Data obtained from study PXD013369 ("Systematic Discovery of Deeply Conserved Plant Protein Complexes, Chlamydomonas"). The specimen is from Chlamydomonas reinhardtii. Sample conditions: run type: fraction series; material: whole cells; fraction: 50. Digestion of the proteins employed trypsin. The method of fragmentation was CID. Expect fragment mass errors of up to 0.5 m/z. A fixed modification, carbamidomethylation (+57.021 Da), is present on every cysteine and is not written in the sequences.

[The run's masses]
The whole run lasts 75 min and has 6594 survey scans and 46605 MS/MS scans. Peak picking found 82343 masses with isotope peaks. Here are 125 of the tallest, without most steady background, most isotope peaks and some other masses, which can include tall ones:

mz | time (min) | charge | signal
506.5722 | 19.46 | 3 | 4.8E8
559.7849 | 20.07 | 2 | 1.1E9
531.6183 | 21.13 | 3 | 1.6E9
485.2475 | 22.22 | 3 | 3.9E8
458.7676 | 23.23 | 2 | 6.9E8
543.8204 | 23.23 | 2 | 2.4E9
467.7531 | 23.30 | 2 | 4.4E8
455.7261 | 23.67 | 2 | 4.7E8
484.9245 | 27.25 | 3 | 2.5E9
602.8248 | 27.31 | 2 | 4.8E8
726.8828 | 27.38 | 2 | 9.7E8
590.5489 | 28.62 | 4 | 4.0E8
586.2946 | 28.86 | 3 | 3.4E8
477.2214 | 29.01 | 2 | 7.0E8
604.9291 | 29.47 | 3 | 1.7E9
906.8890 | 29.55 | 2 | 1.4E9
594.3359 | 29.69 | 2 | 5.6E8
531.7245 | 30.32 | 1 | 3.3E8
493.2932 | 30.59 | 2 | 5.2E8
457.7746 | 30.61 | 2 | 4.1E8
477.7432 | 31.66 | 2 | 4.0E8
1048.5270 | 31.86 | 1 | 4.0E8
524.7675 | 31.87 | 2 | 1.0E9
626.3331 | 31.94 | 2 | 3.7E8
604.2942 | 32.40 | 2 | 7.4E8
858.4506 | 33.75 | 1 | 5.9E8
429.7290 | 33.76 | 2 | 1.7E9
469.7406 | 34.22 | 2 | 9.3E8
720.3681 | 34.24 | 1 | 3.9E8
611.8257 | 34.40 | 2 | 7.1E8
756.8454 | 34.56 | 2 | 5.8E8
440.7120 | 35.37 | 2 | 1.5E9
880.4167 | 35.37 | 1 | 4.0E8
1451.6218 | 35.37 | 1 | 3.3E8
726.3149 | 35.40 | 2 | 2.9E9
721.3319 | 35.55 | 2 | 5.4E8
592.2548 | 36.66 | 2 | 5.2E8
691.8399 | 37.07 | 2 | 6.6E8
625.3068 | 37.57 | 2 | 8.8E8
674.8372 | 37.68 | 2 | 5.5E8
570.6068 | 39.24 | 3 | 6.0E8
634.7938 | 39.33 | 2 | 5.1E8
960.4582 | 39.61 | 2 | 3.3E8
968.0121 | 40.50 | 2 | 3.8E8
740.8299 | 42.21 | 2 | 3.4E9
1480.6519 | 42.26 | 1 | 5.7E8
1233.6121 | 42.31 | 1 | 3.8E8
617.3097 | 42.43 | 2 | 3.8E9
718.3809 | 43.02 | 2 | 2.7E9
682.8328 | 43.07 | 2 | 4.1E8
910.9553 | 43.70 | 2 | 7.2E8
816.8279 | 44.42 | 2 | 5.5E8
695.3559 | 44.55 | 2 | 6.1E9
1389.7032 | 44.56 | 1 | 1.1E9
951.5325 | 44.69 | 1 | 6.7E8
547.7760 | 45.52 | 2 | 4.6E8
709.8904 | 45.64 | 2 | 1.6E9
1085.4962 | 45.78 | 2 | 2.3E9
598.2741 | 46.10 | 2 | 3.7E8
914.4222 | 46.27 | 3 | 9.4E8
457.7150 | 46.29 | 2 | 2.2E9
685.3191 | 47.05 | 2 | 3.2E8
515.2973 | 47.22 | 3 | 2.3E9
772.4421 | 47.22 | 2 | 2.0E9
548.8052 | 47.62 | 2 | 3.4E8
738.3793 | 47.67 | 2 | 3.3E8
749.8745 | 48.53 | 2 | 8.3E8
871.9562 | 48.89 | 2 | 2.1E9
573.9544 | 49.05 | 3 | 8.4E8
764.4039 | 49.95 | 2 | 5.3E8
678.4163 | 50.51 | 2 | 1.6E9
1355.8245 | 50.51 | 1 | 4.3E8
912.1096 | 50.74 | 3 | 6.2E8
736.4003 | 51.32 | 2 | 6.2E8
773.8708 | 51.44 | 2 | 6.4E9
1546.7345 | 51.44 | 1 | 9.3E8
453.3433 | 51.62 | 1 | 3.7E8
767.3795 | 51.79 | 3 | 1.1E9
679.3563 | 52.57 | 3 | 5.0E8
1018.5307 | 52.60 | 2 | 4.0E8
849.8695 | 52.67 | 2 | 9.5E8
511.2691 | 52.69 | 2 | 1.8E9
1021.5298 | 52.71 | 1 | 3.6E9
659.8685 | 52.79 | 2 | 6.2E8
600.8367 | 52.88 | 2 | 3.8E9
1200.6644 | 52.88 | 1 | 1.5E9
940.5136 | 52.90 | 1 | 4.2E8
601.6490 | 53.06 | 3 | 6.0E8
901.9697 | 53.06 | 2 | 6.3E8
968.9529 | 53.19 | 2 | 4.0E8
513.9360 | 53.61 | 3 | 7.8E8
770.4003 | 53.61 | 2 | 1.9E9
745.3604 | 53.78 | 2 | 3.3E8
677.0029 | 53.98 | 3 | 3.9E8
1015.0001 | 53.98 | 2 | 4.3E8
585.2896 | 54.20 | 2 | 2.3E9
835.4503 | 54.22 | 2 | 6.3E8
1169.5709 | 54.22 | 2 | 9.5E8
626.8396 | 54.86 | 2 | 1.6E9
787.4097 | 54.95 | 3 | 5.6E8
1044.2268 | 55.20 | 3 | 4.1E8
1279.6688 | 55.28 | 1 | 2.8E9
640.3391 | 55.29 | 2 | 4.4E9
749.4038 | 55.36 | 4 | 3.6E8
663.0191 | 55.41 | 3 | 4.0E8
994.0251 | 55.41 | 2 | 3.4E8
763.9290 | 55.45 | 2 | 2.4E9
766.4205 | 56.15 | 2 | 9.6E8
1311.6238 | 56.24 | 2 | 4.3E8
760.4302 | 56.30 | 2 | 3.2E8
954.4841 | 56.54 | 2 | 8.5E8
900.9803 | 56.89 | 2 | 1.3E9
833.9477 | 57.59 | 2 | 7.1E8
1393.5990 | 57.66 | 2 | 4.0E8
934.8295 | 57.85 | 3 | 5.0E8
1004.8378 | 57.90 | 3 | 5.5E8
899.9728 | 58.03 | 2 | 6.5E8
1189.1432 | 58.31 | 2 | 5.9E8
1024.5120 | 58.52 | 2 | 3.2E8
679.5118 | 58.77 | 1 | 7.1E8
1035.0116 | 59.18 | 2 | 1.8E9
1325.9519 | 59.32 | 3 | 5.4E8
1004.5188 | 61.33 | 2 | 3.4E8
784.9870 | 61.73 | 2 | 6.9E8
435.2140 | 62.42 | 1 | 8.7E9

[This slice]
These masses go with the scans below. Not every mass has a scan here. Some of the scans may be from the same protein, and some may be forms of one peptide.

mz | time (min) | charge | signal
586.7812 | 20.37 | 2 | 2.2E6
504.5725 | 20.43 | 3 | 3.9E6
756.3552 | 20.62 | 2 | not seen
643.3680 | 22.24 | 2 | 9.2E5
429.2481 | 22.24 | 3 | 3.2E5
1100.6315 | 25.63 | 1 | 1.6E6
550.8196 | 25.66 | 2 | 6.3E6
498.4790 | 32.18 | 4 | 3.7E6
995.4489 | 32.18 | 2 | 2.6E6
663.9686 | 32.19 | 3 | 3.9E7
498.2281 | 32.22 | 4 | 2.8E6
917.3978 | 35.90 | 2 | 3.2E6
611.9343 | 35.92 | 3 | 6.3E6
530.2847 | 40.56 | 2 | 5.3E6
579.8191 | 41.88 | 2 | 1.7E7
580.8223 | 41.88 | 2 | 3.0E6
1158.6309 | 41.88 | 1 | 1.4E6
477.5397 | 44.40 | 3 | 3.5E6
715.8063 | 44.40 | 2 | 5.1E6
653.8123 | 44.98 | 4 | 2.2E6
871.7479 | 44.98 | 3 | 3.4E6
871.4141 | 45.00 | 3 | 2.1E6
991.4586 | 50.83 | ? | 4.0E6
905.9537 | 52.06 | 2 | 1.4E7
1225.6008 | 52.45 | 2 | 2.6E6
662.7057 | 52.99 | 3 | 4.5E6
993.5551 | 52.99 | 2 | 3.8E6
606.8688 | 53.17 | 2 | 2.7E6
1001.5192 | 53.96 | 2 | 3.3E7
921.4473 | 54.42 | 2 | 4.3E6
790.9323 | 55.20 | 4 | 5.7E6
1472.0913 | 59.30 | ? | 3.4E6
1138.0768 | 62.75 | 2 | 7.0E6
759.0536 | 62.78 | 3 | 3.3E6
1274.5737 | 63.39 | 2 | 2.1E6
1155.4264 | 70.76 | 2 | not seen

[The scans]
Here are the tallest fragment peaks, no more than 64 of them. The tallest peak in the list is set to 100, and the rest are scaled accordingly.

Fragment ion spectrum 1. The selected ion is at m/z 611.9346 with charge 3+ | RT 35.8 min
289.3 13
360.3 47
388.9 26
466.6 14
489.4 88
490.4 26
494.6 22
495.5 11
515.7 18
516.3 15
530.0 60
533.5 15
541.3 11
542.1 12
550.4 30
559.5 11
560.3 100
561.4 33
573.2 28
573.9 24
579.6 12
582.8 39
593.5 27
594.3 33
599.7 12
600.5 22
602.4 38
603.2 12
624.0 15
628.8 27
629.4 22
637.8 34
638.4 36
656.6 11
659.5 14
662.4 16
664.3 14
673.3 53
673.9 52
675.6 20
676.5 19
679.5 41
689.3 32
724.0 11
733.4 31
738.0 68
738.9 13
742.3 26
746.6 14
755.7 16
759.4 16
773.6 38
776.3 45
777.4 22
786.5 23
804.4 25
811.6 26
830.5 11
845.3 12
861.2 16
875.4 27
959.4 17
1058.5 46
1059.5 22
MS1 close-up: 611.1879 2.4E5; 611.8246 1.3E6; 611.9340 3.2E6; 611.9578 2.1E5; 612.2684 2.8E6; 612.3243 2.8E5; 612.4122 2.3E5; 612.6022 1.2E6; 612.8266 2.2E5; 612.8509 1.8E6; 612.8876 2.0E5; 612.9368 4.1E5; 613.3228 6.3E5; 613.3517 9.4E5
Peaks accounted for:
289.3  y2 +NR
360.3  y3 +A
489.4  y4 +E
560.3  y5 +A
689.3  y6 +E
776.3  y7 +S
388.9  y7++
875.4  y8 +V
786.5  y14++
959.4  b8
1058.5  b9 +V
530.0  b9++
573.2  b10++ +S
637.8  b11++ +E
673.3  b12++ +A
738.0  b13++ +E
773.6  b14++ +A
830.5  b15++ +N
628.8  b11-H2O++
664.3  b12-H2O++
490.4  y4 iso1
561.4  y5 iso1
777.4  y7 iso1
1059.5  b9 iso1
What it could be:
* DFSEHVEDVSEAEANR (prob. 99%)
Protein: Uncharacterized protein (CHLRE_10g447300v5, A8HZC5)

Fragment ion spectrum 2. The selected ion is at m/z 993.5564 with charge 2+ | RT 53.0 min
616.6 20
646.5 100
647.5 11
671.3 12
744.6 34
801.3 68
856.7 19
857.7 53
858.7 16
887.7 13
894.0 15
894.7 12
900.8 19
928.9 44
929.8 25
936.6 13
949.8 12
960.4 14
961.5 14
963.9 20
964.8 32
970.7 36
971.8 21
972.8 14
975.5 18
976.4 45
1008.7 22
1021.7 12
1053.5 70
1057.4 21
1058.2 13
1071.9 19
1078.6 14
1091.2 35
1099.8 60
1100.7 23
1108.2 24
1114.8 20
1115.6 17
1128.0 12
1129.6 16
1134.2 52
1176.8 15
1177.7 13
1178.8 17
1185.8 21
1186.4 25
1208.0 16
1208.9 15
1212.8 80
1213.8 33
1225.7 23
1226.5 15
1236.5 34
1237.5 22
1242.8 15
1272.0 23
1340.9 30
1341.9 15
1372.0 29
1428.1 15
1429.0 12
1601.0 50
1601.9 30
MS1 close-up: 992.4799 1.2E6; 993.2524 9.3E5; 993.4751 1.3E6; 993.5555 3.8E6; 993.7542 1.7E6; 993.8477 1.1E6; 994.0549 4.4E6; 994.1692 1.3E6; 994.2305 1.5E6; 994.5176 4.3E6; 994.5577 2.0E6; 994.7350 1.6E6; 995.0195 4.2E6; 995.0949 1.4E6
Peaks accounted for:
616.6  y5
744.6  y6 +Q
857.7  y7 +L
970.7  y8 +I
1099.8  y9 +E
1212.8  y10 +L
1340.9  y11 +K
671.3  y11++
1601.0  y13 +PY
801.3  y13++
646.5  b6
887.7  b8 +KL
1129.6  b10 +EI
1242.8  b11 +L
1225.7  b11-NH3
647.5  b6 iso1
858.7  y7 iso1
971.8  y8 iso1
1100.7  y9 iso1
1213.8  y10 iso1
1341.9  y11 iso1
1601.9  y13 iso1
What it could be:
* AQGEPYKLEILQSILQR (prob. 99%)
Protein: threonine--tRNA ligase (CHLRE_10g421600v5, A0A2K3D985)

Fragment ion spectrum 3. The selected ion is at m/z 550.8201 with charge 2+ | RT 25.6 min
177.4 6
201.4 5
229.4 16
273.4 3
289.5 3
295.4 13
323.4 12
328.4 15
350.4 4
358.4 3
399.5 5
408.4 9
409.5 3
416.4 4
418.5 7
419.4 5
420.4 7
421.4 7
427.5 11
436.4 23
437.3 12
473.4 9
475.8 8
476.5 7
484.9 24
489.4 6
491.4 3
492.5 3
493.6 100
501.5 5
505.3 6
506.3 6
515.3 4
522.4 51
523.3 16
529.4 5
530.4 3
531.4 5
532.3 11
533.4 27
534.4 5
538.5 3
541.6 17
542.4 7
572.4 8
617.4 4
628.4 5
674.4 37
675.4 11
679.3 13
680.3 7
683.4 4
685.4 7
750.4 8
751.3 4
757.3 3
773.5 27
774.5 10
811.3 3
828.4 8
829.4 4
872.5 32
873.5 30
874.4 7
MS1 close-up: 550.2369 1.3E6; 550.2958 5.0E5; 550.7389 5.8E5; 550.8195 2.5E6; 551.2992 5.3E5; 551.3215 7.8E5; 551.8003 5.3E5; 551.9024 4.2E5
Peaks accounted for:
418.5  y4
489.4  y5 +A
617.4  y6 +Q
674.4  y7 +G
773.5  y8 +V
872.5  y9 +V
229.4  b2 +VE
328.4  b3 +V
427.5  b4 +V
683.4  b7 +GQA
399.5  a4
675.4  y7 iso1
774.5  y8 iso1
What it could be:
* VEVVGQASIAK (prob. 99%)
Protein: threonine--tRNA ligase (CHLRE_10g421600v5, A0A2K3D985)

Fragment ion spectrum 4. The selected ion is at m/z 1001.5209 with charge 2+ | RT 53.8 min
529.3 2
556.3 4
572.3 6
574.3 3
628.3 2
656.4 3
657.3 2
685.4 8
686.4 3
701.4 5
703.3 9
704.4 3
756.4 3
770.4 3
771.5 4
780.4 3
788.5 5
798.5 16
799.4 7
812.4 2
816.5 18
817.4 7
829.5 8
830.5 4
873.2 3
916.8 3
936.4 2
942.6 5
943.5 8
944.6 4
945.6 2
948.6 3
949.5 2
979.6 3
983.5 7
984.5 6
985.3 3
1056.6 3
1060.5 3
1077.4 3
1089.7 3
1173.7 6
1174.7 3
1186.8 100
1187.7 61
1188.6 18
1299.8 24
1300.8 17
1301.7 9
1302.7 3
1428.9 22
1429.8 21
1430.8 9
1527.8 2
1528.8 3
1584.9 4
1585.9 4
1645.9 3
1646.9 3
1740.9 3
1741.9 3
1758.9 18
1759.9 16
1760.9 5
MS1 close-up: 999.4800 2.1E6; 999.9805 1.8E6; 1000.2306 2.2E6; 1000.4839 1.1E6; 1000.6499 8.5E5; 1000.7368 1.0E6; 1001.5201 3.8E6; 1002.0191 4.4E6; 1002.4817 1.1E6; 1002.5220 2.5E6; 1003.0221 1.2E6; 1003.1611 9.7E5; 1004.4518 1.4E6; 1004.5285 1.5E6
Peaks accounted for:
572.3  y5
701.4  y6 +E
829.5  y7 +Q
942.6  y8 +L
1089.7  y9 +F
1186.8  y10 +P
1299.8  y11 +L
1428.9  y12 +E
1527.8  y13 +V
1584.9  y14 +G
873.2  y15++ +C
574.3  b6
703.3  b7 +E
816.5  b8 +L
1060.5  b10 +PF
1173.7  b11 +L
1430.8  b13 +QE
1645.9  b15 +SQ
1758.9  b16 +I
812.4  y7-NH3
556.3  b6-H2O
685.4  b7-H2O
798.5  b8-H2O
1740.9  b16-H2O
1741.9  b16-NH3
788.5  a8
704.4  b7 iso1
817.4  b8 iso1
830.5  y7 iso1
1174.7  b11 iso1
1187.7  y10 iso1
1300.8  y11 iso1
1429.8  y12 iso1
1585.9  y14 iso1
1646.9  b15 iso1
1759.9  b16 iso1
What it could be:
* IGSCGVELPFLQESQIPK (prob. 99%)
Protein: Uncharacterized protein (CHLRE_10g447300v5, A8HZC5)

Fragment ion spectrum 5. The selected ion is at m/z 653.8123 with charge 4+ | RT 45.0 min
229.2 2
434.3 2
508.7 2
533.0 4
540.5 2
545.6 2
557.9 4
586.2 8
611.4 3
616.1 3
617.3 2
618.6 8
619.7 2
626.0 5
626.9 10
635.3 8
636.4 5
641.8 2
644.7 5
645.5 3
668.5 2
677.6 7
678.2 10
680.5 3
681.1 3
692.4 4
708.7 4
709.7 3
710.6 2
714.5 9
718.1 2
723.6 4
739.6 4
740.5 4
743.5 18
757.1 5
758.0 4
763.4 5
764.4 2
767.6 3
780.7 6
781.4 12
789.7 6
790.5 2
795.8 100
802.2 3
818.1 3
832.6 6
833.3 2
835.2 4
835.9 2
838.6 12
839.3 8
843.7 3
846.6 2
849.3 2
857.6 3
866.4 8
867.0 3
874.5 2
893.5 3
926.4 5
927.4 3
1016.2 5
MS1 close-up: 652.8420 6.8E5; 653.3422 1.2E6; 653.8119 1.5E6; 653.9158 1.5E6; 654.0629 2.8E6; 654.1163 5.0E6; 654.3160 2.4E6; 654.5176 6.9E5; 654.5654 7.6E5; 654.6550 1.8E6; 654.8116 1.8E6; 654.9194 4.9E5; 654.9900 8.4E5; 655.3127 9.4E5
Peaks accounted for:
818.1  y13++
795.8  y19+++
838.6  y20+++ +E
What it could be:
* VEDETYQLRPMNCPFHVSVYK (prob. 95%)
Protein: threonine--tRNA ligase (CHLRE_10g421600v5, A0A2K3D985)

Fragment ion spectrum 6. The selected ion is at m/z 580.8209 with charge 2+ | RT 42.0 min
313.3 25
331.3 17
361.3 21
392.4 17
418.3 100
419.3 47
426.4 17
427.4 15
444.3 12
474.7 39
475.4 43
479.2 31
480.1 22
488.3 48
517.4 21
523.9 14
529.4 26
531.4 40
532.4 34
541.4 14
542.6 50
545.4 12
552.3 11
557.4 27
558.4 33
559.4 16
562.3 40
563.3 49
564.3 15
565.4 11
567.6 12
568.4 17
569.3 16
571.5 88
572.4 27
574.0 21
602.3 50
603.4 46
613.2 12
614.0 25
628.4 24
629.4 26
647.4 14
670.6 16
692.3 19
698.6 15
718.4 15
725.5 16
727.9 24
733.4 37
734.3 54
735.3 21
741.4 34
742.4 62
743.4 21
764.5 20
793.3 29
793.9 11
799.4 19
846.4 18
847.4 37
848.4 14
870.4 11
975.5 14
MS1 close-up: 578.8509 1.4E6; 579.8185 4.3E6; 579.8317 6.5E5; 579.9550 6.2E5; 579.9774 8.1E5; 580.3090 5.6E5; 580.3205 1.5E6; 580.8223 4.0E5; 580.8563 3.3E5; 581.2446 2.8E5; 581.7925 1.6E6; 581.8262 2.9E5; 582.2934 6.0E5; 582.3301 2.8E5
Peaks accounted for:
361.3  y3 +ADR
418.3  y4 +G
531.4  y5 +L
602.3  y6 +A
733.4  y7 +M
846.4  y8 +L
313.3  b3 +IAQ
426.4  b4 +L
557.4  b5 +M
628.4  b6 +A
741.4  b7 +L
What it could be:
* IAQLMALGADR isolated at M+2 (prob. 75%)
* IAQ[+0.9840]LMALGADR isolated at M+1 (prob. 25%)
Protein: Uncharacterized protein (CHLRE_10g447300v5, A8HZC5)

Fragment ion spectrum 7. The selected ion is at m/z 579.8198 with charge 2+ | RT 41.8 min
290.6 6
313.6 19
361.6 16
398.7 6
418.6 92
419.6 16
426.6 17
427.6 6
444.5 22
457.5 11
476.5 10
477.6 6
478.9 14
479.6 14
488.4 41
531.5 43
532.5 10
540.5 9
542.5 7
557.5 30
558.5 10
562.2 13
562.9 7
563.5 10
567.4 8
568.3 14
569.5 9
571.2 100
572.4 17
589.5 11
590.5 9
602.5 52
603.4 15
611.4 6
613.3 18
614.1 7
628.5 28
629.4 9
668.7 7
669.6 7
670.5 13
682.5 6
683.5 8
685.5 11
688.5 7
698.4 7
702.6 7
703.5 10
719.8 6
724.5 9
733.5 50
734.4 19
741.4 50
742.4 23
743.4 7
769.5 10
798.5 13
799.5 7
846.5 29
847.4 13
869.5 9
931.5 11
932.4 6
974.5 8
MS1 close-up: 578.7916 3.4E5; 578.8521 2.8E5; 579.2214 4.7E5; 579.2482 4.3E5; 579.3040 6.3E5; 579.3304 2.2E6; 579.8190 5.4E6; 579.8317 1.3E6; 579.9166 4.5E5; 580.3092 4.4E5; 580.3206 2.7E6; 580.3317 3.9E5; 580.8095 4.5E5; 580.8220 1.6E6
Peaks accounted for:
361.6  y3 +ADR
418.6  y4 +G
531.5  y5 +L
602.5  y6 +A
733.5  y7 +M
846.5  y8 +L
974.5  y9 +Q
557.5  b5
628.5  b6 +A
741.4  b7 +L
798.5  b8 +G
869.5  b9 +A
540.5  b5-NH3
611.4  b6-NH3
724.5  b7-NH3
571.2  precursor-H2O++
419.6  y4 iso1
532.5  y5 iso1
558.5  b5 iso1
603.4  y6 iso1
629.4  b6 iso1
734.4  y7 iso1
742.4  b7 iso1
799.5  b8 iso1
847.4  y8 iso1
What it could be:
* IAQLMALGADR (prob. 99%)
Protein: Uncharacterized protein (CHLRE_10g447300v5, A8HZC5)

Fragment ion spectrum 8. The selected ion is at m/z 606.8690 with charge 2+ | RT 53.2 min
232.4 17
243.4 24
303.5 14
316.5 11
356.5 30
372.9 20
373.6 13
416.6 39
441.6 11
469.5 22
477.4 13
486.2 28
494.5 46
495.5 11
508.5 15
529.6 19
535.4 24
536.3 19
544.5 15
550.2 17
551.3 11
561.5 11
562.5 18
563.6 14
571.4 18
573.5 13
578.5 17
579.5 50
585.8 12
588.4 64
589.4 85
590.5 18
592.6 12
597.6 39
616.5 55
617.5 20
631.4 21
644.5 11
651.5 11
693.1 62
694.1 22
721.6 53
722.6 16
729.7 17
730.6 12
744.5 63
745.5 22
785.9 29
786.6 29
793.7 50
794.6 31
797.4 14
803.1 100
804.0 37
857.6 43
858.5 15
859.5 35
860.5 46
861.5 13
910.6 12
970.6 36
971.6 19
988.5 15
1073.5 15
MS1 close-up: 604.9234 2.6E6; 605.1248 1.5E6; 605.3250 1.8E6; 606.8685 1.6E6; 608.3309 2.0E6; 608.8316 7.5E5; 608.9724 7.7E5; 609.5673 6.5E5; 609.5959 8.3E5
Relative to scan 2, this peptide measures about 773.37 Da lighter. The peaks in common include scan 2's y5, y6, y7 and y8. Shifted by that mass: that scan's b10 to 356.5 (b3 here), b11 to 469.5 (b4 here).
Peaks accounted for:
303.5  y2 +QR
416.6  y3 +L
529.6  y4 +I
616.5  y5 +S
744.5  y6 +Q
372.9  y6++
857.6  y7 +L
970.6  y8 +I
486.2  y8++
243.4  b2 +LE
356.5  b3 +I
469.5  b4 +L
597.6  b5 +Q
797.4  b7 +SI
910.6  b8 +L
579.5  b5-H2O
441.6  a4
617.5  y5 iso1
745.5  y6 iso1
858.5  y7 iso1
971.6  y8 iso1
What it could be:
* LEILQSILQR (prob. 99%)
Protein: threonine--tRNA ligase (CHLRE_10g421600v5, A0A2K3D985)

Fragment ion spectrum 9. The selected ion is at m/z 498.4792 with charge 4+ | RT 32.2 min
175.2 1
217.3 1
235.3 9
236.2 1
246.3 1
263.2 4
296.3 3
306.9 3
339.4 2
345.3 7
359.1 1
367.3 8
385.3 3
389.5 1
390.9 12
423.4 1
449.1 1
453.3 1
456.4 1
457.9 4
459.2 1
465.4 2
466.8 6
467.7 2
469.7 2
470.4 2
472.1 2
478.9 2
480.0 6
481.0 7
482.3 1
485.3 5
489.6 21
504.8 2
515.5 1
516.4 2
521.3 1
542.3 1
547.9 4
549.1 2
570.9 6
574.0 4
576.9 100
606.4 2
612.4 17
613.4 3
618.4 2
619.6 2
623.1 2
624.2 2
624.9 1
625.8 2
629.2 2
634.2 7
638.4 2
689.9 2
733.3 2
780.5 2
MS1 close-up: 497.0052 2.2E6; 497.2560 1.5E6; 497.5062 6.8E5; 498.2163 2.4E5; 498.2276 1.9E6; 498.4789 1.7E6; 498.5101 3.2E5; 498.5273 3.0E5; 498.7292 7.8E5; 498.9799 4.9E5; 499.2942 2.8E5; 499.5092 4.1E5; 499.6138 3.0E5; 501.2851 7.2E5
Peaks accounted for:
466.8  y8++
574.0  y10++ +DV
576.9  y15+++
263.2  b2 +DF
235.3  a2
What it could be:
* DFSEHVEDVSEAEANRR isolated at M+1 (prob. 99%)
Protein: Uncharacterized protein (CHLRE_10g447300v5, A8HZC5)

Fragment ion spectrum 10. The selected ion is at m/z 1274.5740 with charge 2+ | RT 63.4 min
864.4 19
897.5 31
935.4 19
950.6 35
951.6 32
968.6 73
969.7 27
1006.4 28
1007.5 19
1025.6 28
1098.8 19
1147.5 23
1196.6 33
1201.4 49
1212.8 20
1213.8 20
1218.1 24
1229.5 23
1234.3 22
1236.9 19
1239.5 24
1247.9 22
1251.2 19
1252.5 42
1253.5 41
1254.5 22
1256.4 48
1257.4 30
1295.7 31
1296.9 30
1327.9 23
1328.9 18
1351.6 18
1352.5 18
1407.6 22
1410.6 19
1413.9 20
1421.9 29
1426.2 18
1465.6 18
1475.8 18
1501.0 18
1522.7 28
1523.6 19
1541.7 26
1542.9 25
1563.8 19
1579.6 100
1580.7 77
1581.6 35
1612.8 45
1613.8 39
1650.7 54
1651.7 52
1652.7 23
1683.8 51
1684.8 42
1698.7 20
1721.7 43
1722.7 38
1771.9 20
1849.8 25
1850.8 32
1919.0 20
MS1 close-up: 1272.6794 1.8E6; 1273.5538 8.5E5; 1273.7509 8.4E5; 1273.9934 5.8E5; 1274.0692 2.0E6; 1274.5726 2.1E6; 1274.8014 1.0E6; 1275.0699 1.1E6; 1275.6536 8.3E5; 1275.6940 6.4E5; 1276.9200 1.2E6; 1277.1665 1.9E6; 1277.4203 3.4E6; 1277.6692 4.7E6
Peaks accounted for:
864.4  y7
935.4  y8 +A
1006.4  y9 +A
1252.5  y11 +DM
1351.6  y12 +V
1465.6  y13 +N
1522.7  y14 +G
1579.6  y15 +G
1650.7  y16 +A
1721.7  y17 +A
1849.8  y18 +Q
897.5  b9
968.6  b10 +A
1025.6  b11 +G
1196.6  b13 +GN
1295.7  b14 +V
1410.6  b15 +D
1541.7  b16 +M
1612.8  b17 +A
1683.8  b18 +A
950.6  b10-H2O
969.7  b10 iso1
1253.5  y11 iso1
1296.9  b14 iso1
1352.5  y12 iso1
1523.6  y14 iso1
1542.9  b16 iso1
1580.7  y15 iso1
1613.8  b17 iso1
1651.7  y16 iso1
1684.8  b18 iso1
1722.7  y17 iso1
1850.8  y18 iso1
What it could be:
* NTAVQALQAAGGNVDMAASFMFDMS isolated at M+1 (prob. 99%)
Protein: Uncharacterized protein (CHLRE_10g447300v5, A8HZC5)

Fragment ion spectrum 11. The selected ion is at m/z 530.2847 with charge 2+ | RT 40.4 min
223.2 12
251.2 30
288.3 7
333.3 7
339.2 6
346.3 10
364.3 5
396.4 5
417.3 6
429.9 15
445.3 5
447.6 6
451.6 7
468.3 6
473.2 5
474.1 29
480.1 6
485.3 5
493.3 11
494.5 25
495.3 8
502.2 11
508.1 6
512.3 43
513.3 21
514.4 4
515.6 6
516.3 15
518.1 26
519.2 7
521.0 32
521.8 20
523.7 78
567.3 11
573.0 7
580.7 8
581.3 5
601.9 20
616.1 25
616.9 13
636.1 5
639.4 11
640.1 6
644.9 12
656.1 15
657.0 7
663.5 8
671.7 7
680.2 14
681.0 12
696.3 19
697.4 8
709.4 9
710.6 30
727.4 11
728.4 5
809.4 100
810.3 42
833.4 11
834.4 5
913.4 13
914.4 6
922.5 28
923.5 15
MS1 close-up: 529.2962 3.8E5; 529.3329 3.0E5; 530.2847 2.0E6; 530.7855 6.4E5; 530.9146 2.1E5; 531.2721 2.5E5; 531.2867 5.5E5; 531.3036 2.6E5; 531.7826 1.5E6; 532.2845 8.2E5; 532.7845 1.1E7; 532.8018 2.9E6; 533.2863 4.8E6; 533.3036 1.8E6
Peaks accounted for:
333.3  y2 +WK
480.1  y3 +F
567.3  y4 +S
696.3  y5 +E
809.4  y6 +I
922.5  y7 +L
251.2  b2 +HL
493.3  b4 +IE
727.4  b6 +SF
913.4  b7 +W
346.3  b3-H2O
709.4  b6-H2O
223.2  a2
521.0  precursor-H2O++
697.4  y5 iso1
728.4  b6 iso1
810.3  y6 iso1
914.4  b7 iso1
923.5  y7 iso1
What it could be:
* HLIESFWK (prob. 99%)
Protein: threonine--tRNA ligase (CHLRE_10g421600v5, A0A2K3D985)

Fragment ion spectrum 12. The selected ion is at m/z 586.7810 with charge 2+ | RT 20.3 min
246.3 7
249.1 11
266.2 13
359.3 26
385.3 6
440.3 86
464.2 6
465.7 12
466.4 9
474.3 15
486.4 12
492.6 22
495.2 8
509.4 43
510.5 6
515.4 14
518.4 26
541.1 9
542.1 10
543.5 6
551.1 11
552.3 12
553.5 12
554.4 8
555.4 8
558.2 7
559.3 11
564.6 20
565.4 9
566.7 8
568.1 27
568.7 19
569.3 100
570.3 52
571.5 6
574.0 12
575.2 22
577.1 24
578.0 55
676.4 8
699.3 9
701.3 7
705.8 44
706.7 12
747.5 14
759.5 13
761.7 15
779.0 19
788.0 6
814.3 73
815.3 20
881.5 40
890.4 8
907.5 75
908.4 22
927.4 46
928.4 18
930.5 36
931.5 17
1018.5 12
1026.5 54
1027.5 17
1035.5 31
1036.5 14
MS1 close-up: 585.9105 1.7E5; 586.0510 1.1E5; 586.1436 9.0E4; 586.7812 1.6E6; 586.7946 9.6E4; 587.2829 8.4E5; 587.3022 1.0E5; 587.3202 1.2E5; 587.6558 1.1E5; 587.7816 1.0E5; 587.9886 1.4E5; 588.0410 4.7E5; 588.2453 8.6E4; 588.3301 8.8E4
Peaks accounted for:
246.3  y2 +VK
359.3  y3 +L
474.3  y4 +D
747.5  y6 +CI
907.5  y7 +C
1035.5  y8 +Q
518.4  y8++
266.2  b2 +HQ
699.3  b5 +CCI
814.3  b6 +D
927.4  b7 +L
464.2  b7++
1026.5  b8 +V
890.4  y7-NH3
1018.5  y8-NH3
249.1  b2-NH3
558.2  a4
578.0  precursor-H2O++
815.3  b6 iso1
908.4  y7 iso1
928.4  b7 iso1
1027.5  b8 iso1
1036.5  y8 iso1
What it could be:
* HQCCIDLVK (prob. 99%)
Protein: Uncharacterized protein (CHLRE_10g447300v5, A8HZC5)

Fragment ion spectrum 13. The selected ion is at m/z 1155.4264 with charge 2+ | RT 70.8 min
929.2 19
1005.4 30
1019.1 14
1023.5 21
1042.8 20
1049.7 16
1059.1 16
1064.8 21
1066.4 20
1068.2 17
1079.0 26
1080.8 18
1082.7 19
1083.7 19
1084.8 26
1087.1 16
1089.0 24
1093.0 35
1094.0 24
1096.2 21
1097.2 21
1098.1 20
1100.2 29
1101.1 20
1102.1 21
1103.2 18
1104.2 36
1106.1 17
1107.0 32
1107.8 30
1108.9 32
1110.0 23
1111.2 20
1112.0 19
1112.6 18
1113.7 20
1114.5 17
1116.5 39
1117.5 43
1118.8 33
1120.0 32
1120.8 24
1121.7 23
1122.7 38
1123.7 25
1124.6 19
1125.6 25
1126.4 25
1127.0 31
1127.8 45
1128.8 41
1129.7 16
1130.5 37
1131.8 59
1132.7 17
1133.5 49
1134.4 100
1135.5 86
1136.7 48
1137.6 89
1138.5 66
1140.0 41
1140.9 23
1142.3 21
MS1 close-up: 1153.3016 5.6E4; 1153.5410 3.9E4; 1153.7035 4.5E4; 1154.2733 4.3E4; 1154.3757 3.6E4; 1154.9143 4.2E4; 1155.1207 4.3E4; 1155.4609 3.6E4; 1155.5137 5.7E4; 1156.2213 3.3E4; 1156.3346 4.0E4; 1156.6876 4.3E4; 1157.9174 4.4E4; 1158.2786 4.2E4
Peaks accounted for: -
What it could be: unidentified

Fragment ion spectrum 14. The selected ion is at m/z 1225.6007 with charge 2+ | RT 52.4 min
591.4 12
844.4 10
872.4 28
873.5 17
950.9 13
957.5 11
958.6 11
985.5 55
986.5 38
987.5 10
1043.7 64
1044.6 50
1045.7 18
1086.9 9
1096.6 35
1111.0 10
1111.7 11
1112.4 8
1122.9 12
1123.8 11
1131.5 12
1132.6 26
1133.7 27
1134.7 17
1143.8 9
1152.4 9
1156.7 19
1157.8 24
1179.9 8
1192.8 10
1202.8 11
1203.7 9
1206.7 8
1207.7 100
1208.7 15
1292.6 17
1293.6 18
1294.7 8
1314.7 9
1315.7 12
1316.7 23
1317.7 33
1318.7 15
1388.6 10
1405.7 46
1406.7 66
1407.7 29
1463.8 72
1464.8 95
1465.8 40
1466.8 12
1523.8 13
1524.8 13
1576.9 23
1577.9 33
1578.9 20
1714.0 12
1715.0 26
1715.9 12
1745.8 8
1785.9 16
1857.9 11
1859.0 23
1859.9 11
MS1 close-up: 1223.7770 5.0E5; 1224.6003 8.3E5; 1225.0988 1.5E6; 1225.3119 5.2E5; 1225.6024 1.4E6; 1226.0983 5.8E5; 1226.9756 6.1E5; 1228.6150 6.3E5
Peaks accounted for:
591.4  y5
1043.7  y9
1156.7  y10 +L
1316.7  y11 +C
1463.8  y12 +F
1576.9  y13 +I
1714.0  y14 +H
872.4  b8
985.5  b9 +I
1132.6  b10 +F
1292.6  b11 +C
1405.7  b12 +L
1857.9  b16
1388.6  b12-NH3
844.4  a8
957.5  a9
873.5  b8 iso1
986.5  b9 iso1
1044.6  y9 iso1
What it could be:
* GFTQDDAHIFCLPNQITTEIK isolated at M+2 (prob. 45%)
* GFTQDDAHIFCLPN[+0.9840]QITTEIK isolated at M+1 (prob. 25%)
* GFTQDDAHIFCLPNQ[+0.9840]ITTEIK isolated at M+1 (prob. 15%)
Protein: threonine--tRNA ligase (CHLRE_10g421600v5, A0A2K3D985)

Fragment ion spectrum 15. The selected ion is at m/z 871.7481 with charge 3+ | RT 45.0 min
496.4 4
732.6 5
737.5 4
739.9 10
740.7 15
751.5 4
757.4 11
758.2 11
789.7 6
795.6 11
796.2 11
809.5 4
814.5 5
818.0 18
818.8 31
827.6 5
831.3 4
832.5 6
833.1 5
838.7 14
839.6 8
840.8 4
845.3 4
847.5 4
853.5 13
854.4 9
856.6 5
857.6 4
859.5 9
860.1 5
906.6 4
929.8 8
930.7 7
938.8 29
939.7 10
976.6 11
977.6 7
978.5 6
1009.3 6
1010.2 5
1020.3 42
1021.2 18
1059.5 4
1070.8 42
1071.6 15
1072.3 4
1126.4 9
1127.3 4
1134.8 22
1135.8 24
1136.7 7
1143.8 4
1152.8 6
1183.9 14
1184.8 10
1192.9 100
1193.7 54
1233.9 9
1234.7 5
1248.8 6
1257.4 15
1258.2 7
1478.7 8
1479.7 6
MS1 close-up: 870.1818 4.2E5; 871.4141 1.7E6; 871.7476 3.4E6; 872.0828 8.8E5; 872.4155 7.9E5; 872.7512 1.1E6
Peaks accounted for:
496.4  y4
732.6  y6 +HV
976.6  y8 +PF
1478.7  y12
739.9  y12++
818.0  y13++ +R
938.8  y15++ +QL
1020.3  y16++ +Y
1070.8  y17++ +T
757.4  y18+++ +E
1192.9  y19++ +D
795.6  y19+++
1257.4  y20++ +E
838.7  y20+++
818.8  b13++
1233.9  b20++
1134.8  y18++ or b9
977.6  y8 iso1
1479.7  y12 iso1
What it could be:
* VEDETYQLRPMNCPFHVSVYK isolated at M+1 (prob. 95%)
Protein: threonine--tRNA ligase (CHLRE_10g421600v5, A0A2K3D985)

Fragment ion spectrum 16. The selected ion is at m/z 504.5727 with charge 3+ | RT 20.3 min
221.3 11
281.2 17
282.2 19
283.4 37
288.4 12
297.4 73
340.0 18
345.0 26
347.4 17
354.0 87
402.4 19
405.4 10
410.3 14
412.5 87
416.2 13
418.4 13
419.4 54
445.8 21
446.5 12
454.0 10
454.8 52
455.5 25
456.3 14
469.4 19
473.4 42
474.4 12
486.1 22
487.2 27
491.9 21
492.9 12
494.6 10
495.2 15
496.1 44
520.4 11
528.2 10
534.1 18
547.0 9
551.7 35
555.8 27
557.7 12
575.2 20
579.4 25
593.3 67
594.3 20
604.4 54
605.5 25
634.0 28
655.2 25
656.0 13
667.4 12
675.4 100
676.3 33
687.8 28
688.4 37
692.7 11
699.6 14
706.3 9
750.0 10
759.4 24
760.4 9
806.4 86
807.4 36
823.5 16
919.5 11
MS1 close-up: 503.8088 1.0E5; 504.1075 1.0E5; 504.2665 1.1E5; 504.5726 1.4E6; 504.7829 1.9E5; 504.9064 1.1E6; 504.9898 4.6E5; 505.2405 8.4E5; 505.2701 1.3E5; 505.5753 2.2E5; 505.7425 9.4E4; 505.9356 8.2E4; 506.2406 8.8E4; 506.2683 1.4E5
Peaks accounted for:
402.4  y3 +VQR
473.4  y4 +A
604.4  y5 +M
675.4  y6 +A
806.4  y7 +M
919.5  y8 +I
687.8  y12++
593.3  b5
297.4  b5++
706.3  b6 +I
354.0  b6++
419.4  b7++ +M
454.8  b8++ +A
520.4  b9++ +M
555.8  b10++ +A
575.2  b5-H2O
547.0  b10-H2O++
474.4  y4 iso1
594.3  b5 iso1
676.3  y6 iso1
807.4  y7 iso1
What it could be:
* HSCAHIMAMAVQR (prob. 99%)
Protein: threonine--tRNA ligase (CHLRE_10g421600v5, A0A2K3D985)

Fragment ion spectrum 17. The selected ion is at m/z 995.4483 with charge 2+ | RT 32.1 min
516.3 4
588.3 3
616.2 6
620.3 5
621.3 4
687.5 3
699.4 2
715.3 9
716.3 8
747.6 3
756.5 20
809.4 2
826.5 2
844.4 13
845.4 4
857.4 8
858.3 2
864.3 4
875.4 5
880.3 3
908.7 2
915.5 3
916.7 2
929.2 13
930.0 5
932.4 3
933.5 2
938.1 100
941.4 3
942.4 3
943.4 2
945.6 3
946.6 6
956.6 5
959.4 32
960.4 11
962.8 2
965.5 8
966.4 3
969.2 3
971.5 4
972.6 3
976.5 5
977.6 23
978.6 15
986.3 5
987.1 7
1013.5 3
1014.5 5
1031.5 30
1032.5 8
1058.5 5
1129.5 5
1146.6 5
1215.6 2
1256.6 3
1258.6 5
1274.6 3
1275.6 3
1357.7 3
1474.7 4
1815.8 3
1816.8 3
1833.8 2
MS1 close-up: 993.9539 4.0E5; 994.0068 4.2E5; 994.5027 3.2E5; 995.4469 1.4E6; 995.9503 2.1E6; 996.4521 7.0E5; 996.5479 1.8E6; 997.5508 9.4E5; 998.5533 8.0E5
Compared with scan 1, this peptide measures about 156.10 Da heavier. Shared peaks include that scan's b8 and b9. Shifted by that mass: scan 1's y6 to 845.4 (y7 here), y7 to 932.4 (y8 here), y8 to 1031.5 (y9 here).
Peaks accounted for:
845.4  y7
932.4  y8 +S
1031.5  y9 +V
1146.6  y10 +D
756.5  y13++ +HVE
938.1  y16++ +FSE
616.2  b5
715.3  b6 +V
844.4  b7 +E
959.4  b8 +D
1058.5  b9 +V
1274.6  b11 +SE
1474.7  b13 +AE
1815.8  b16 +ANR
699.4  y6-NH3
915.5  y8-NH3
1013.5  y9-H2O
1014.5  y9-NH3
1129.5  y10-NH3
1258.6  y11-NH3
1357.7  y12-NH3
929.2  y16-H2O++
941.4  b8-H2O
1256.6  b11-H2O
588.3  a5
687.5  a6
960.4  b8 iso1
1032.5  y9 iso1
1816.8  b16 iso1
What it could be:
* DFSEHVEDVSEAEANRR (prob. 99%)
Protein: Uncharacterized protein (CHLRE_10g447300v5, A8HZC5)

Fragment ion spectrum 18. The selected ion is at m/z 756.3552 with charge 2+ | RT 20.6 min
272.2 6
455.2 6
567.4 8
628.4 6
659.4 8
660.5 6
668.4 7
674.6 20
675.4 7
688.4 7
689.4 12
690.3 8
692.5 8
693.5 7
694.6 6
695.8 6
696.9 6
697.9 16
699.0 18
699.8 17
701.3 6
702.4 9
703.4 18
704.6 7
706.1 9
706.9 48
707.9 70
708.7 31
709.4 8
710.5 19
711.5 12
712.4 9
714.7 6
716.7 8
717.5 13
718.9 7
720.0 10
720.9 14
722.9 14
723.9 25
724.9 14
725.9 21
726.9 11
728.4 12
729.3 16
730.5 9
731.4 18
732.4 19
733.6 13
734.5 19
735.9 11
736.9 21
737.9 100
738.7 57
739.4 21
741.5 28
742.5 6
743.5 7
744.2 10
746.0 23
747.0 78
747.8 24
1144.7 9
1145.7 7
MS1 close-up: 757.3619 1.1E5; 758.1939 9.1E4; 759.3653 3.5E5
Peaks accounted for:
455.2  y4-H2O
747.0  precursor-H2O++
What it could be:
* HSCAHIMAMAVQR (prob. 60%)
Protein: threonine--tRNA ligase (CHLRE_10g421600v5, A0A2K3D985), if the peptide is right

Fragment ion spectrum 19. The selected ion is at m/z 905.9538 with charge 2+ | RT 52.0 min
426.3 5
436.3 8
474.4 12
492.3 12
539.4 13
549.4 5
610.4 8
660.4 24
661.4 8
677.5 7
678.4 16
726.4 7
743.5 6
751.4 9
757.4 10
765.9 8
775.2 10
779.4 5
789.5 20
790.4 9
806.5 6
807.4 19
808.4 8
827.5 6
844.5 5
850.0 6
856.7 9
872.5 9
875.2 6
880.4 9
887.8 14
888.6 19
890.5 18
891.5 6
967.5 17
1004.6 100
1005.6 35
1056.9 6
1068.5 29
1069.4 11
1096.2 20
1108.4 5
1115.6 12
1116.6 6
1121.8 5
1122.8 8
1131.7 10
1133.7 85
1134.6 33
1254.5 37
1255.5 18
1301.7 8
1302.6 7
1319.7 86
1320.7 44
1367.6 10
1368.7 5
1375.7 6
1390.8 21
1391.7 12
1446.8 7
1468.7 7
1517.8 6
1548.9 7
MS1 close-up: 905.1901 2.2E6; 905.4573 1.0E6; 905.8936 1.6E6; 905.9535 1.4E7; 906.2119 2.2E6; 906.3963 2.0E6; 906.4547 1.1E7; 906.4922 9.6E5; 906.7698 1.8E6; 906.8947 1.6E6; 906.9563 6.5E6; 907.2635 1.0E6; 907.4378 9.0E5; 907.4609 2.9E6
Peaks accounted for:
436.3  y4
549.4  y5 +L
677.5  y6 +Q
806.5  y7 +E
1004.6  y9 +TP
1133.7  y10 +E
1319.7  y11 +W
1390.8  y12 +A
1548.9  y14 +GT
775.2  y14++
856.7  y15++ +Y
492.3  b5
678.4  b6 +W
807.4  b7 +E
1375.7  b12
1446.8  b13 +A
1517.8  b14 +A
1115.6  y10-H2O
1301.7  y11-H2O
474.4  b5-H2O
890.5  b8-H2O
779.4  a7
789.5  b7-H2O or y7-NH3
808.4  b7 iso1
891.5  b8-H2O iso1
1320.7  y11 iso1
1391.7  y12 iso1
What it could be:
* VYGTAWETPEQLAAFK (prob. 99%)
Protein: threonine--tRNA ligase (CHLRE_10g421600v5, A0A2K3D985)

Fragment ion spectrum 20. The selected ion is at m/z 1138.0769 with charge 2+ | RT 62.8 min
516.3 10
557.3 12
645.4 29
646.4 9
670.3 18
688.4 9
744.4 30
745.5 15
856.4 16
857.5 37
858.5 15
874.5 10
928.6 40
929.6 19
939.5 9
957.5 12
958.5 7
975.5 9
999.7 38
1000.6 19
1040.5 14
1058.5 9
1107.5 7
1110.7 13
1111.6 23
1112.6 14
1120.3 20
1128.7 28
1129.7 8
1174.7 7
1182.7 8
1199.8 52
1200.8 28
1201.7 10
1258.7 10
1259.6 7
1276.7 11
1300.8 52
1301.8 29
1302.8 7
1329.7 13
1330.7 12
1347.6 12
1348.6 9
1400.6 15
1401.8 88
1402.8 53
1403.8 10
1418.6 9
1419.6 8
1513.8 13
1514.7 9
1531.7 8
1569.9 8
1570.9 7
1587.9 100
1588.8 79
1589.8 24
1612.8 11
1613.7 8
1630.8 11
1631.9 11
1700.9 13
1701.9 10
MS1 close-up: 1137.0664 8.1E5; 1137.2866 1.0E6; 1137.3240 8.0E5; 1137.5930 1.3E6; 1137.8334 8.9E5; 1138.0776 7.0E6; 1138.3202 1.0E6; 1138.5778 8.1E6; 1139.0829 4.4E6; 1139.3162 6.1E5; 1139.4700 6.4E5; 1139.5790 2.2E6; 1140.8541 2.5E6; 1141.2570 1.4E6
Peaks accounted for:
516.3  y5
645.4  y6 +E
744.4  y7 +V
857.5  y8 +L
928.6  y9 +A
999.7  y10 +A
1128.7  y11 +E
1199.8  y12 +A
1300.8  y13 +T
1401.8  y14 +T
1587.9  y15 +W
1700.9  y16 +I
688.4  b7
874.5  b8 +W
975.5  b9 +T
1276.7  b12 +TAE
1347.6  b13 +A
1418.6  b14 +A
1531.7  b15 +L
1630.8  b16 +V
1110.7  y11-H2O
1182.7  y12-NH3
1569.9  y15-H2O
557.3  b6-H2O
670.3  b7-H2O
856.4  b8-H2O
957.5  b9-H2O
1058.5  b10-H2O
1258.7  b12-H2O
1329.7  b13-H2O
1400.6  b14-H2O
1513.8  b15-H2O
1612.8  b16-H2O
646.4  y6 iso1
745.5  y7 iso1
858.5  y8 iso1
929.6  y9 iso1
1000.6  y10 iso1
1129.7  y11 iso1
1200.8  y12 iso1
1301.8  y13 iso1
1330.7  b13-H2O iso1
1348.6  b13 iso1
1402.8  y14 iso1
1419.6  b14 iso1
1514.7  b15-H2O iso1
1588.8  y15 iso1
1613.7  b16-H2O iso1
1631.9  b16 iso1
1701.9  y16 iso1
What it could be:
* SVGSDEIWTTAEAALVEALNAK (prob. 99%)
Protein: threonine--tRNA ligase (CHLRE_10g421600v5, A0A2K3D985)

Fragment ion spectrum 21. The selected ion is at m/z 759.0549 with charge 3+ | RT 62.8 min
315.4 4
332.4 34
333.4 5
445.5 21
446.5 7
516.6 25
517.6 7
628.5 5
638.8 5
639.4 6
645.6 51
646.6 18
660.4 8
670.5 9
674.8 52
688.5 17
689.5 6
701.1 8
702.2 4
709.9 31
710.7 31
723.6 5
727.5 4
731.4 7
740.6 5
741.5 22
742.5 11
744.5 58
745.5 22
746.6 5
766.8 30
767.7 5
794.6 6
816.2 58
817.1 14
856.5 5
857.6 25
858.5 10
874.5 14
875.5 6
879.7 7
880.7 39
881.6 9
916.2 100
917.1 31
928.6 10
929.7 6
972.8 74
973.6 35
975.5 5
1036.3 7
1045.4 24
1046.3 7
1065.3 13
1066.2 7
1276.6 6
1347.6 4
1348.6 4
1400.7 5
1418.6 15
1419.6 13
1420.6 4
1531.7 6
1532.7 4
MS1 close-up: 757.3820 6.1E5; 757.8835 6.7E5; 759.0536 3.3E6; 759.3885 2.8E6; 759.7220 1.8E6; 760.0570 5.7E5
The same neutral mass as scan 20, in a different charge state and at about the same time. Shared peaks include that scan's b13, b14, b15, y5, y6, y7, y8 and y9.
Peaks accounted for:
332.4  y3 +NAK
445.5  y4 +L
516.6  y5 +A
645.6  y6 +E
744.5  y7 +V
857.6  y8 +L
928.6  y9 +A
794.6  y15++
1045.4  y20++
688.5  b7
874.5  b8 +W
975.5  b9 +T
1276.6  b12 +TAE
1347.6  b13 +A
674.8  b13++
1418.6  b14 +A
709.9  b14++
1531.7  b15 +L
766.8  b15++
816.2  b16++ +V
880.7  b17++ +E
972.8  b19++ +AL
1065.3  b21++ +NA
315.4  y3-NH3
628.5  y6-NH3
727.5  y7-NH3
1036.3  y20-H2O++
670.5  b7-H2O
856.5  b8-H2O
1400.7  b14-H2O
701.1  b14-H2O++
660.4  a7
517.6  y5 iso1
646.6  y6 iso1
689.5  b7 iso1
745.5  y7 iso1
858.5  y8 iso1
875.5  b8 iso1
929.7  y9 iso1
1348.6  b13 iso1
1419.6  b14 iso1
1532.7  b15 iso1
What it could be:
* SVGSDEIWTTAEAALVEALNAK (prob. 99%)
Protein: threonine--tRNA ligase (CHLRE_10g421600v5, A0A2K3D985)

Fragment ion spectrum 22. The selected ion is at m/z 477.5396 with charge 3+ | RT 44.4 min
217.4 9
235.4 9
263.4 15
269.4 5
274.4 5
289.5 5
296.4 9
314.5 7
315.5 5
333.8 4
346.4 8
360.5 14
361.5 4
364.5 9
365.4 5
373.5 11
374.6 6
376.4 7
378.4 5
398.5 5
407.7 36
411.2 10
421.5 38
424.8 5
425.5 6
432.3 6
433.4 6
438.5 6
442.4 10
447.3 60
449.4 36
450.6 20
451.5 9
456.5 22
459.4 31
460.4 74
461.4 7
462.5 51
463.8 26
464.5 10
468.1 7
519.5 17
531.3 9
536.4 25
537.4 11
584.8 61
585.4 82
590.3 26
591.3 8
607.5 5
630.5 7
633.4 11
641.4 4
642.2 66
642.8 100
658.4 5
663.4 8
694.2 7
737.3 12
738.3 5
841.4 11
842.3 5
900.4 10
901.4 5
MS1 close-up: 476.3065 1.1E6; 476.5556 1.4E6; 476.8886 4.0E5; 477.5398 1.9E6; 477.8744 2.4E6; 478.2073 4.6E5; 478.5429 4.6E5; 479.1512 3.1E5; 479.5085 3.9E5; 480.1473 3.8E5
Peaks accounted for:
590.3  y6
737.3  y7 +F
900.4  y8 +Y
450.6  y8++
519.5  y9++ +H
584.8  y10++ +M
642.2  y11++ +D
531.3  b4
694.2  b5 +Y
841.4  b6 +F
421.5  b6++
536.4  b8++ +DD
607.5  b10++ +AA
360.5  y4 or y7-H2O++
591.3  y6 iso1
738.3  y7 iso1
842.3  b6 iso1
901.4  y8 iso1
What it could be:
* FDMHYFDDAAAK (prob. 99%)
Protein: threonine--tRNA ligase (CHLRE_10g421600v5, A0A2K3D985)

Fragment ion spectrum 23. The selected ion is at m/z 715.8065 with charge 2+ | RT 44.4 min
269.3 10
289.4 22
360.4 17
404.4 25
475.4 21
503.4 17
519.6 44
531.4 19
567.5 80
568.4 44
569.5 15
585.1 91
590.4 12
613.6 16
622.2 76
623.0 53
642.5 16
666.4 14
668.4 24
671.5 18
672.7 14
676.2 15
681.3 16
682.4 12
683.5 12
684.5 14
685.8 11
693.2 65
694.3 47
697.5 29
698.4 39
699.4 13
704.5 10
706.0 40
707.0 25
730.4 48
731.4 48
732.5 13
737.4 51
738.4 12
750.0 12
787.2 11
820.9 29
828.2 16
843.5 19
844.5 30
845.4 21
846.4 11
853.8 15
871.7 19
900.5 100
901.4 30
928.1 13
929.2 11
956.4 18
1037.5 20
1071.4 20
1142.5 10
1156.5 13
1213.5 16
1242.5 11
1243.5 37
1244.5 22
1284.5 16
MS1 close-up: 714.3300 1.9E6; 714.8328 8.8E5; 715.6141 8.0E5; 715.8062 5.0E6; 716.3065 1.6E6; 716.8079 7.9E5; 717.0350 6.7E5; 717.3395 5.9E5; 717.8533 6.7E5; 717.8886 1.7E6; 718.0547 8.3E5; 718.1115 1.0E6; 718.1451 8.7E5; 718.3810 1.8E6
The same neutral mass as scan 22, in a different charge state and at about the same time. Shared peaks include scan 22's b4, y6, y7, y8, y9++, y10++ and y11++.
Peaks accounted for:
289.4  y3 +AAK
360.4  y4 +A
475.4  y5 +D
590.4  y6 +D
737.4  y7 +F
900.5  y8 +Y
1037.5  y9 +H
519.6  y9++
585.1  y10++ +M
642.5  y11++ +D
531.4  b4
956.4  b7 +YFD
1071.4  b8 +D
1142.5  b9 +A
1213.5  b10 +A
1284.5  b11 +A
676.2  b5-H2O
666.4  a5
738.4  y7 iso1
901.4  y8 iso1
What it could be:
* FDMHYFDDAAAK (prob. 99%)
Protein: threonine--tRNA ligase (CHLRE_10g421600v5, A0A2K3D985)

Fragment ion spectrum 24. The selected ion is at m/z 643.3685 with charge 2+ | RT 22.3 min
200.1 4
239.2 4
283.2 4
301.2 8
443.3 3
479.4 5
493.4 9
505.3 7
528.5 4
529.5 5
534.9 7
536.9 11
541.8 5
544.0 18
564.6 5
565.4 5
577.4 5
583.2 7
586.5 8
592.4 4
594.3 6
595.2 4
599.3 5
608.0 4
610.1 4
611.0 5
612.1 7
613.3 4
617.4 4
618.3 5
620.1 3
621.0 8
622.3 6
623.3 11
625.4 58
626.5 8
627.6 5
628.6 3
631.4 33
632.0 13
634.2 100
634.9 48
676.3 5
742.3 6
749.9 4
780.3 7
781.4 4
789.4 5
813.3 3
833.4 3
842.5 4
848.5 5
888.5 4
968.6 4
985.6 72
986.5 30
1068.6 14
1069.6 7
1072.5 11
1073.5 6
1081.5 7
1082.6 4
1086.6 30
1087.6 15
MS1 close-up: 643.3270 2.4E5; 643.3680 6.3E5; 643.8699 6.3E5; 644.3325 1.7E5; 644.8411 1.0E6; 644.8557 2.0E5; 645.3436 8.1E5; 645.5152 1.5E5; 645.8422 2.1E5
Peaks accounted for:
676.3  y6
789.4  y7 +I
888.5  y8 +V
985.6  y9 +P
493.4  y9++
1086.6  y10 +T
544.0  y10++
200.1  b2 +AK
301.2  b3 +T
1068.6  y10-H2O
283.2  b3-H2O
479.4  b5-H2O
592.4  b6-H2O
634.2  precursor-H2O++
986.5  y9 iso1
1087.6  y10 iso1
What it could be:
* AKTPVICVVGNK (prob. 99%)
Protein: threonine--tRNA ligase (CHLRE_10g421600v5, A0A2K3D985)

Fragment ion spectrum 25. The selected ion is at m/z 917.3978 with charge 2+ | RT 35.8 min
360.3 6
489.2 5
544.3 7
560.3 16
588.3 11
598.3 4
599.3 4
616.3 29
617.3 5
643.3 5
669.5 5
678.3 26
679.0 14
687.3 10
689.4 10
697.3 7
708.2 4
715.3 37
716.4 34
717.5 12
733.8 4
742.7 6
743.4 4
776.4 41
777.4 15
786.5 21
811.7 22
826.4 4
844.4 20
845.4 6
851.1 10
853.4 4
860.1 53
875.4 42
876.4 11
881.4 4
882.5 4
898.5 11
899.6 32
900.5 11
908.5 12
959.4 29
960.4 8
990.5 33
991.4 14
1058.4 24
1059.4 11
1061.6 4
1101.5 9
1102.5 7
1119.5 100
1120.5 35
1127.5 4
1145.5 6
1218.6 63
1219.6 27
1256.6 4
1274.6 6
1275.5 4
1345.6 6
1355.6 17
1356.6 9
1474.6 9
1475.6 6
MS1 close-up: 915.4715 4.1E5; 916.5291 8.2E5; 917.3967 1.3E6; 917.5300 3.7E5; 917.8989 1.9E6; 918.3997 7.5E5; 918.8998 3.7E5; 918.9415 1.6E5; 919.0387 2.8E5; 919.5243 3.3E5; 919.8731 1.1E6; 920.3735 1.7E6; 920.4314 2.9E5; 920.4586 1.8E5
Same neutral mass as scan 1, in a different charge state and at about the same time. The peaks in common include that scan's b9, y3, y4, y5, y6, y7, y8 and y14++.
Peaks accounted for:
360.3  y3 +ANR
489.2  y4 +E
560.3  y5 +A
689.4  y6 +E
776.4  y7 +S
875.4  y8 +V
990.5  y9 +D
1119.5  y10 +E
1218.6  y11 +V
1355.6  y12 +H
678.3  y12++
786.5  y14++ +SE
860.1  y15++ +F
616.3  b5
715.3  b6 +V
844.4  b7 +E
959.4  b8 +D
1058.4  b9 +V
1145.5  b10 +S
1274.6  b11 +E
1345.6  b12 +A
1474.6  b13 +E
1101.5  y10-H2O
851.1  y15-H2O++
598.3  b5-H2O
697.3  b6-H2O
826.4  b7-H2O
1127.5  b10-H2O
1256.6  b11-H2O
588.3  a5
687.3  a6
908.5  precursor-H2O++
617.3  b5 iso1
777.4  y7 iso1
845.4  b7 iso1
876.4  y8 iso1
960.4  b8 iso1
991.4  y9 iso1
1059.4  b9 iso1
1120.5  y10 iso1
1219.6  y11 iso1
1275.5  b11 iso1
1356.6  y12 iso1
1475.6  b13 iso1
What it could be:
* DFSEHVEDVSEAEANR (prob. 99%)
Protein: Uncharacterized protein (CHLRE_10g447300v5, A8HZC5)

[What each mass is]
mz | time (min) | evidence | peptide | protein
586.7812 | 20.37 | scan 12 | HQCCIDLVK | Uncharacterized protein (A8HZC5)
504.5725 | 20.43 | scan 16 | HSCAHIMAMAVQR | threonine--tRNA ligase (A0A2K3D985)
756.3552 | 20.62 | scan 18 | HSCAHIMAMAVQR (uncertain) | threonine--tRNA ligase (A0A2K3D985), if the peptide is right
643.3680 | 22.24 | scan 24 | AKTPVICVVGNK | threonine--tRNA ligase (A0A2K3D985)
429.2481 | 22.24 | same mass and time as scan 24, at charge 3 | AKTPVICVVGNK | threonine--tRNA ligase (A0A2K3D985)
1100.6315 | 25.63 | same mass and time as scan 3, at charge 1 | VEVVGQASIAK | threonine--tRNA ligase (A0A2K3D985)
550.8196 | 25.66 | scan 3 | VEVVGQASIAK | threonine--tRNA ligase (A0A2K3D985)
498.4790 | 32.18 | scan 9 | DFSEHVEDVSEAEANRR isolated at M+1 | Uncharacterized protein (A8HZC5)
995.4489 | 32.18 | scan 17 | DFSEHVEDVSEAEANRR | Uncharacterized protein (A8HZC5)
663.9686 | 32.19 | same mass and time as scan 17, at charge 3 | DFSEHVEDVSEAEANRR | Uncharacterized protein (A8HZC5)
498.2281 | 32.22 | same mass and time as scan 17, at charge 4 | DFSEHVEDVSEAEANRR | Uncharacterized protein (A8HZC5)
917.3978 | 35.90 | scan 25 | DFSEHVEDVSEAEANR | Uncharacterized protein (A8HZC5)
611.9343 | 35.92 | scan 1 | DFSEHVEDVSEAEANR | Uncharacterized protein (A8HZC5)
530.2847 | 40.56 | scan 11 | HLIESFWK | threonine--tRNA ligase (A0A2K3D985)
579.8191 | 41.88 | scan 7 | IAQLMALGADR | Uncharacterized protein (A8HZC5)
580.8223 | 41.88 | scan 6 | IAQLMALGADR isolated at M+2 (uncertain) | Uncharacterized protein (A8HZC5)
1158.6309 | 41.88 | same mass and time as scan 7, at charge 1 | IAQLMALGADR | Uncharacterized protein (A8HZC5)
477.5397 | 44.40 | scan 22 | FDMHYFDDAAAK | threonine--tRNA ligase (A0A2K3D985)
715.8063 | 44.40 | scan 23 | FDMHYFDDAAAK | threonine--tRNA ligase (A0A2K3D985)
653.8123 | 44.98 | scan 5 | VEDETYQLRPMNCPFHVSVYK | threonine--tRNA ligase (A0A2K3D985)
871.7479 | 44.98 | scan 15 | VEDETYQLRPMNCPFHVSVYK isolated at M+1 | threonine--tRNA ligase (A0A2K3D985)
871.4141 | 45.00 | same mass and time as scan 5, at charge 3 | VEDETYQLRPMNCPFHVSVYK | threonine--tRNA ligase (A0A2K3D985)
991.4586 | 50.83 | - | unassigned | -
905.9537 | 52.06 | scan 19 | VYGTAWETPEQLAAFK | threonine--tRNA ligase (A0A2K3D985)
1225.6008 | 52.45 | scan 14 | GFTQDDAHIFCLPNQITTEIK isolated at M+2 (uncertain) | threonine--tRNA ligase (A0A2K3D985)
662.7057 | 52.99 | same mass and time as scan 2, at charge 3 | AQGEPYKLEILQSILQR | threonine--tRNA ligase (A0A2K3D985)
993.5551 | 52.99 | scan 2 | AQGEPYKLEILQSILQR | threonine--tRNA ligase (A0A2K3D985)
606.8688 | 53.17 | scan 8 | LEILQSILQR | threonine--tRNA ligase (A0A2K3D985)
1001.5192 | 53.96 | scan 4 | IGSCGVELPFLQESQIPK | Uncharacterized protein (A8HZC5)
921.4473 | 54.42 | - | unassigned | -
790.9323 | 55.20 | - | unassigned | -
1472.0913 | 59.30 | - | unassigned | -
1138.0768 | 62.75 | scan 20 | SVGSDEIWTTAEAALVEALNAK | threonine--tRNA ligase (A0A2K3D985)
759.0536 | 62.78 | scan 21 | SVGSDEIWTTAEAALVEALNAK | threonine--tRNA ligase (A0A2K3D985)
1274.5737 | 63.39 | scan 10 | NTAVQALQAAGGNVDMAASFMFDMS isolated at M+1 | Uncharacterized protein (A8HZC5)
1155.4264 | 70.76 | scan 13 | unassigned | -

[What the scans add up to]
- Scans 1, 4, 6, 7, 9, 10, 12, 17 and 25: 6 peptides of Uncharacterized protein (CHLRE_10g447300v5, A8HZC5). These scans cover residues 315-323, 328-362 and 437-472 of its 472 residues.
- Scans 2, 3, 5, 8, 11, 14, 15, 16, 19, 20, 21, 22, 23 and 24: 11 peptides of threonine--tRNA ligase (CHLRE_10g421600v5, A0A2K3D985). These scans cover residues 17-29, 96-112, 202-217, 260-267, 308-328, 364-384, 413-434, 479-490, 555-565 and 573-584 of its 623 residues. Scan 18 may belong here too.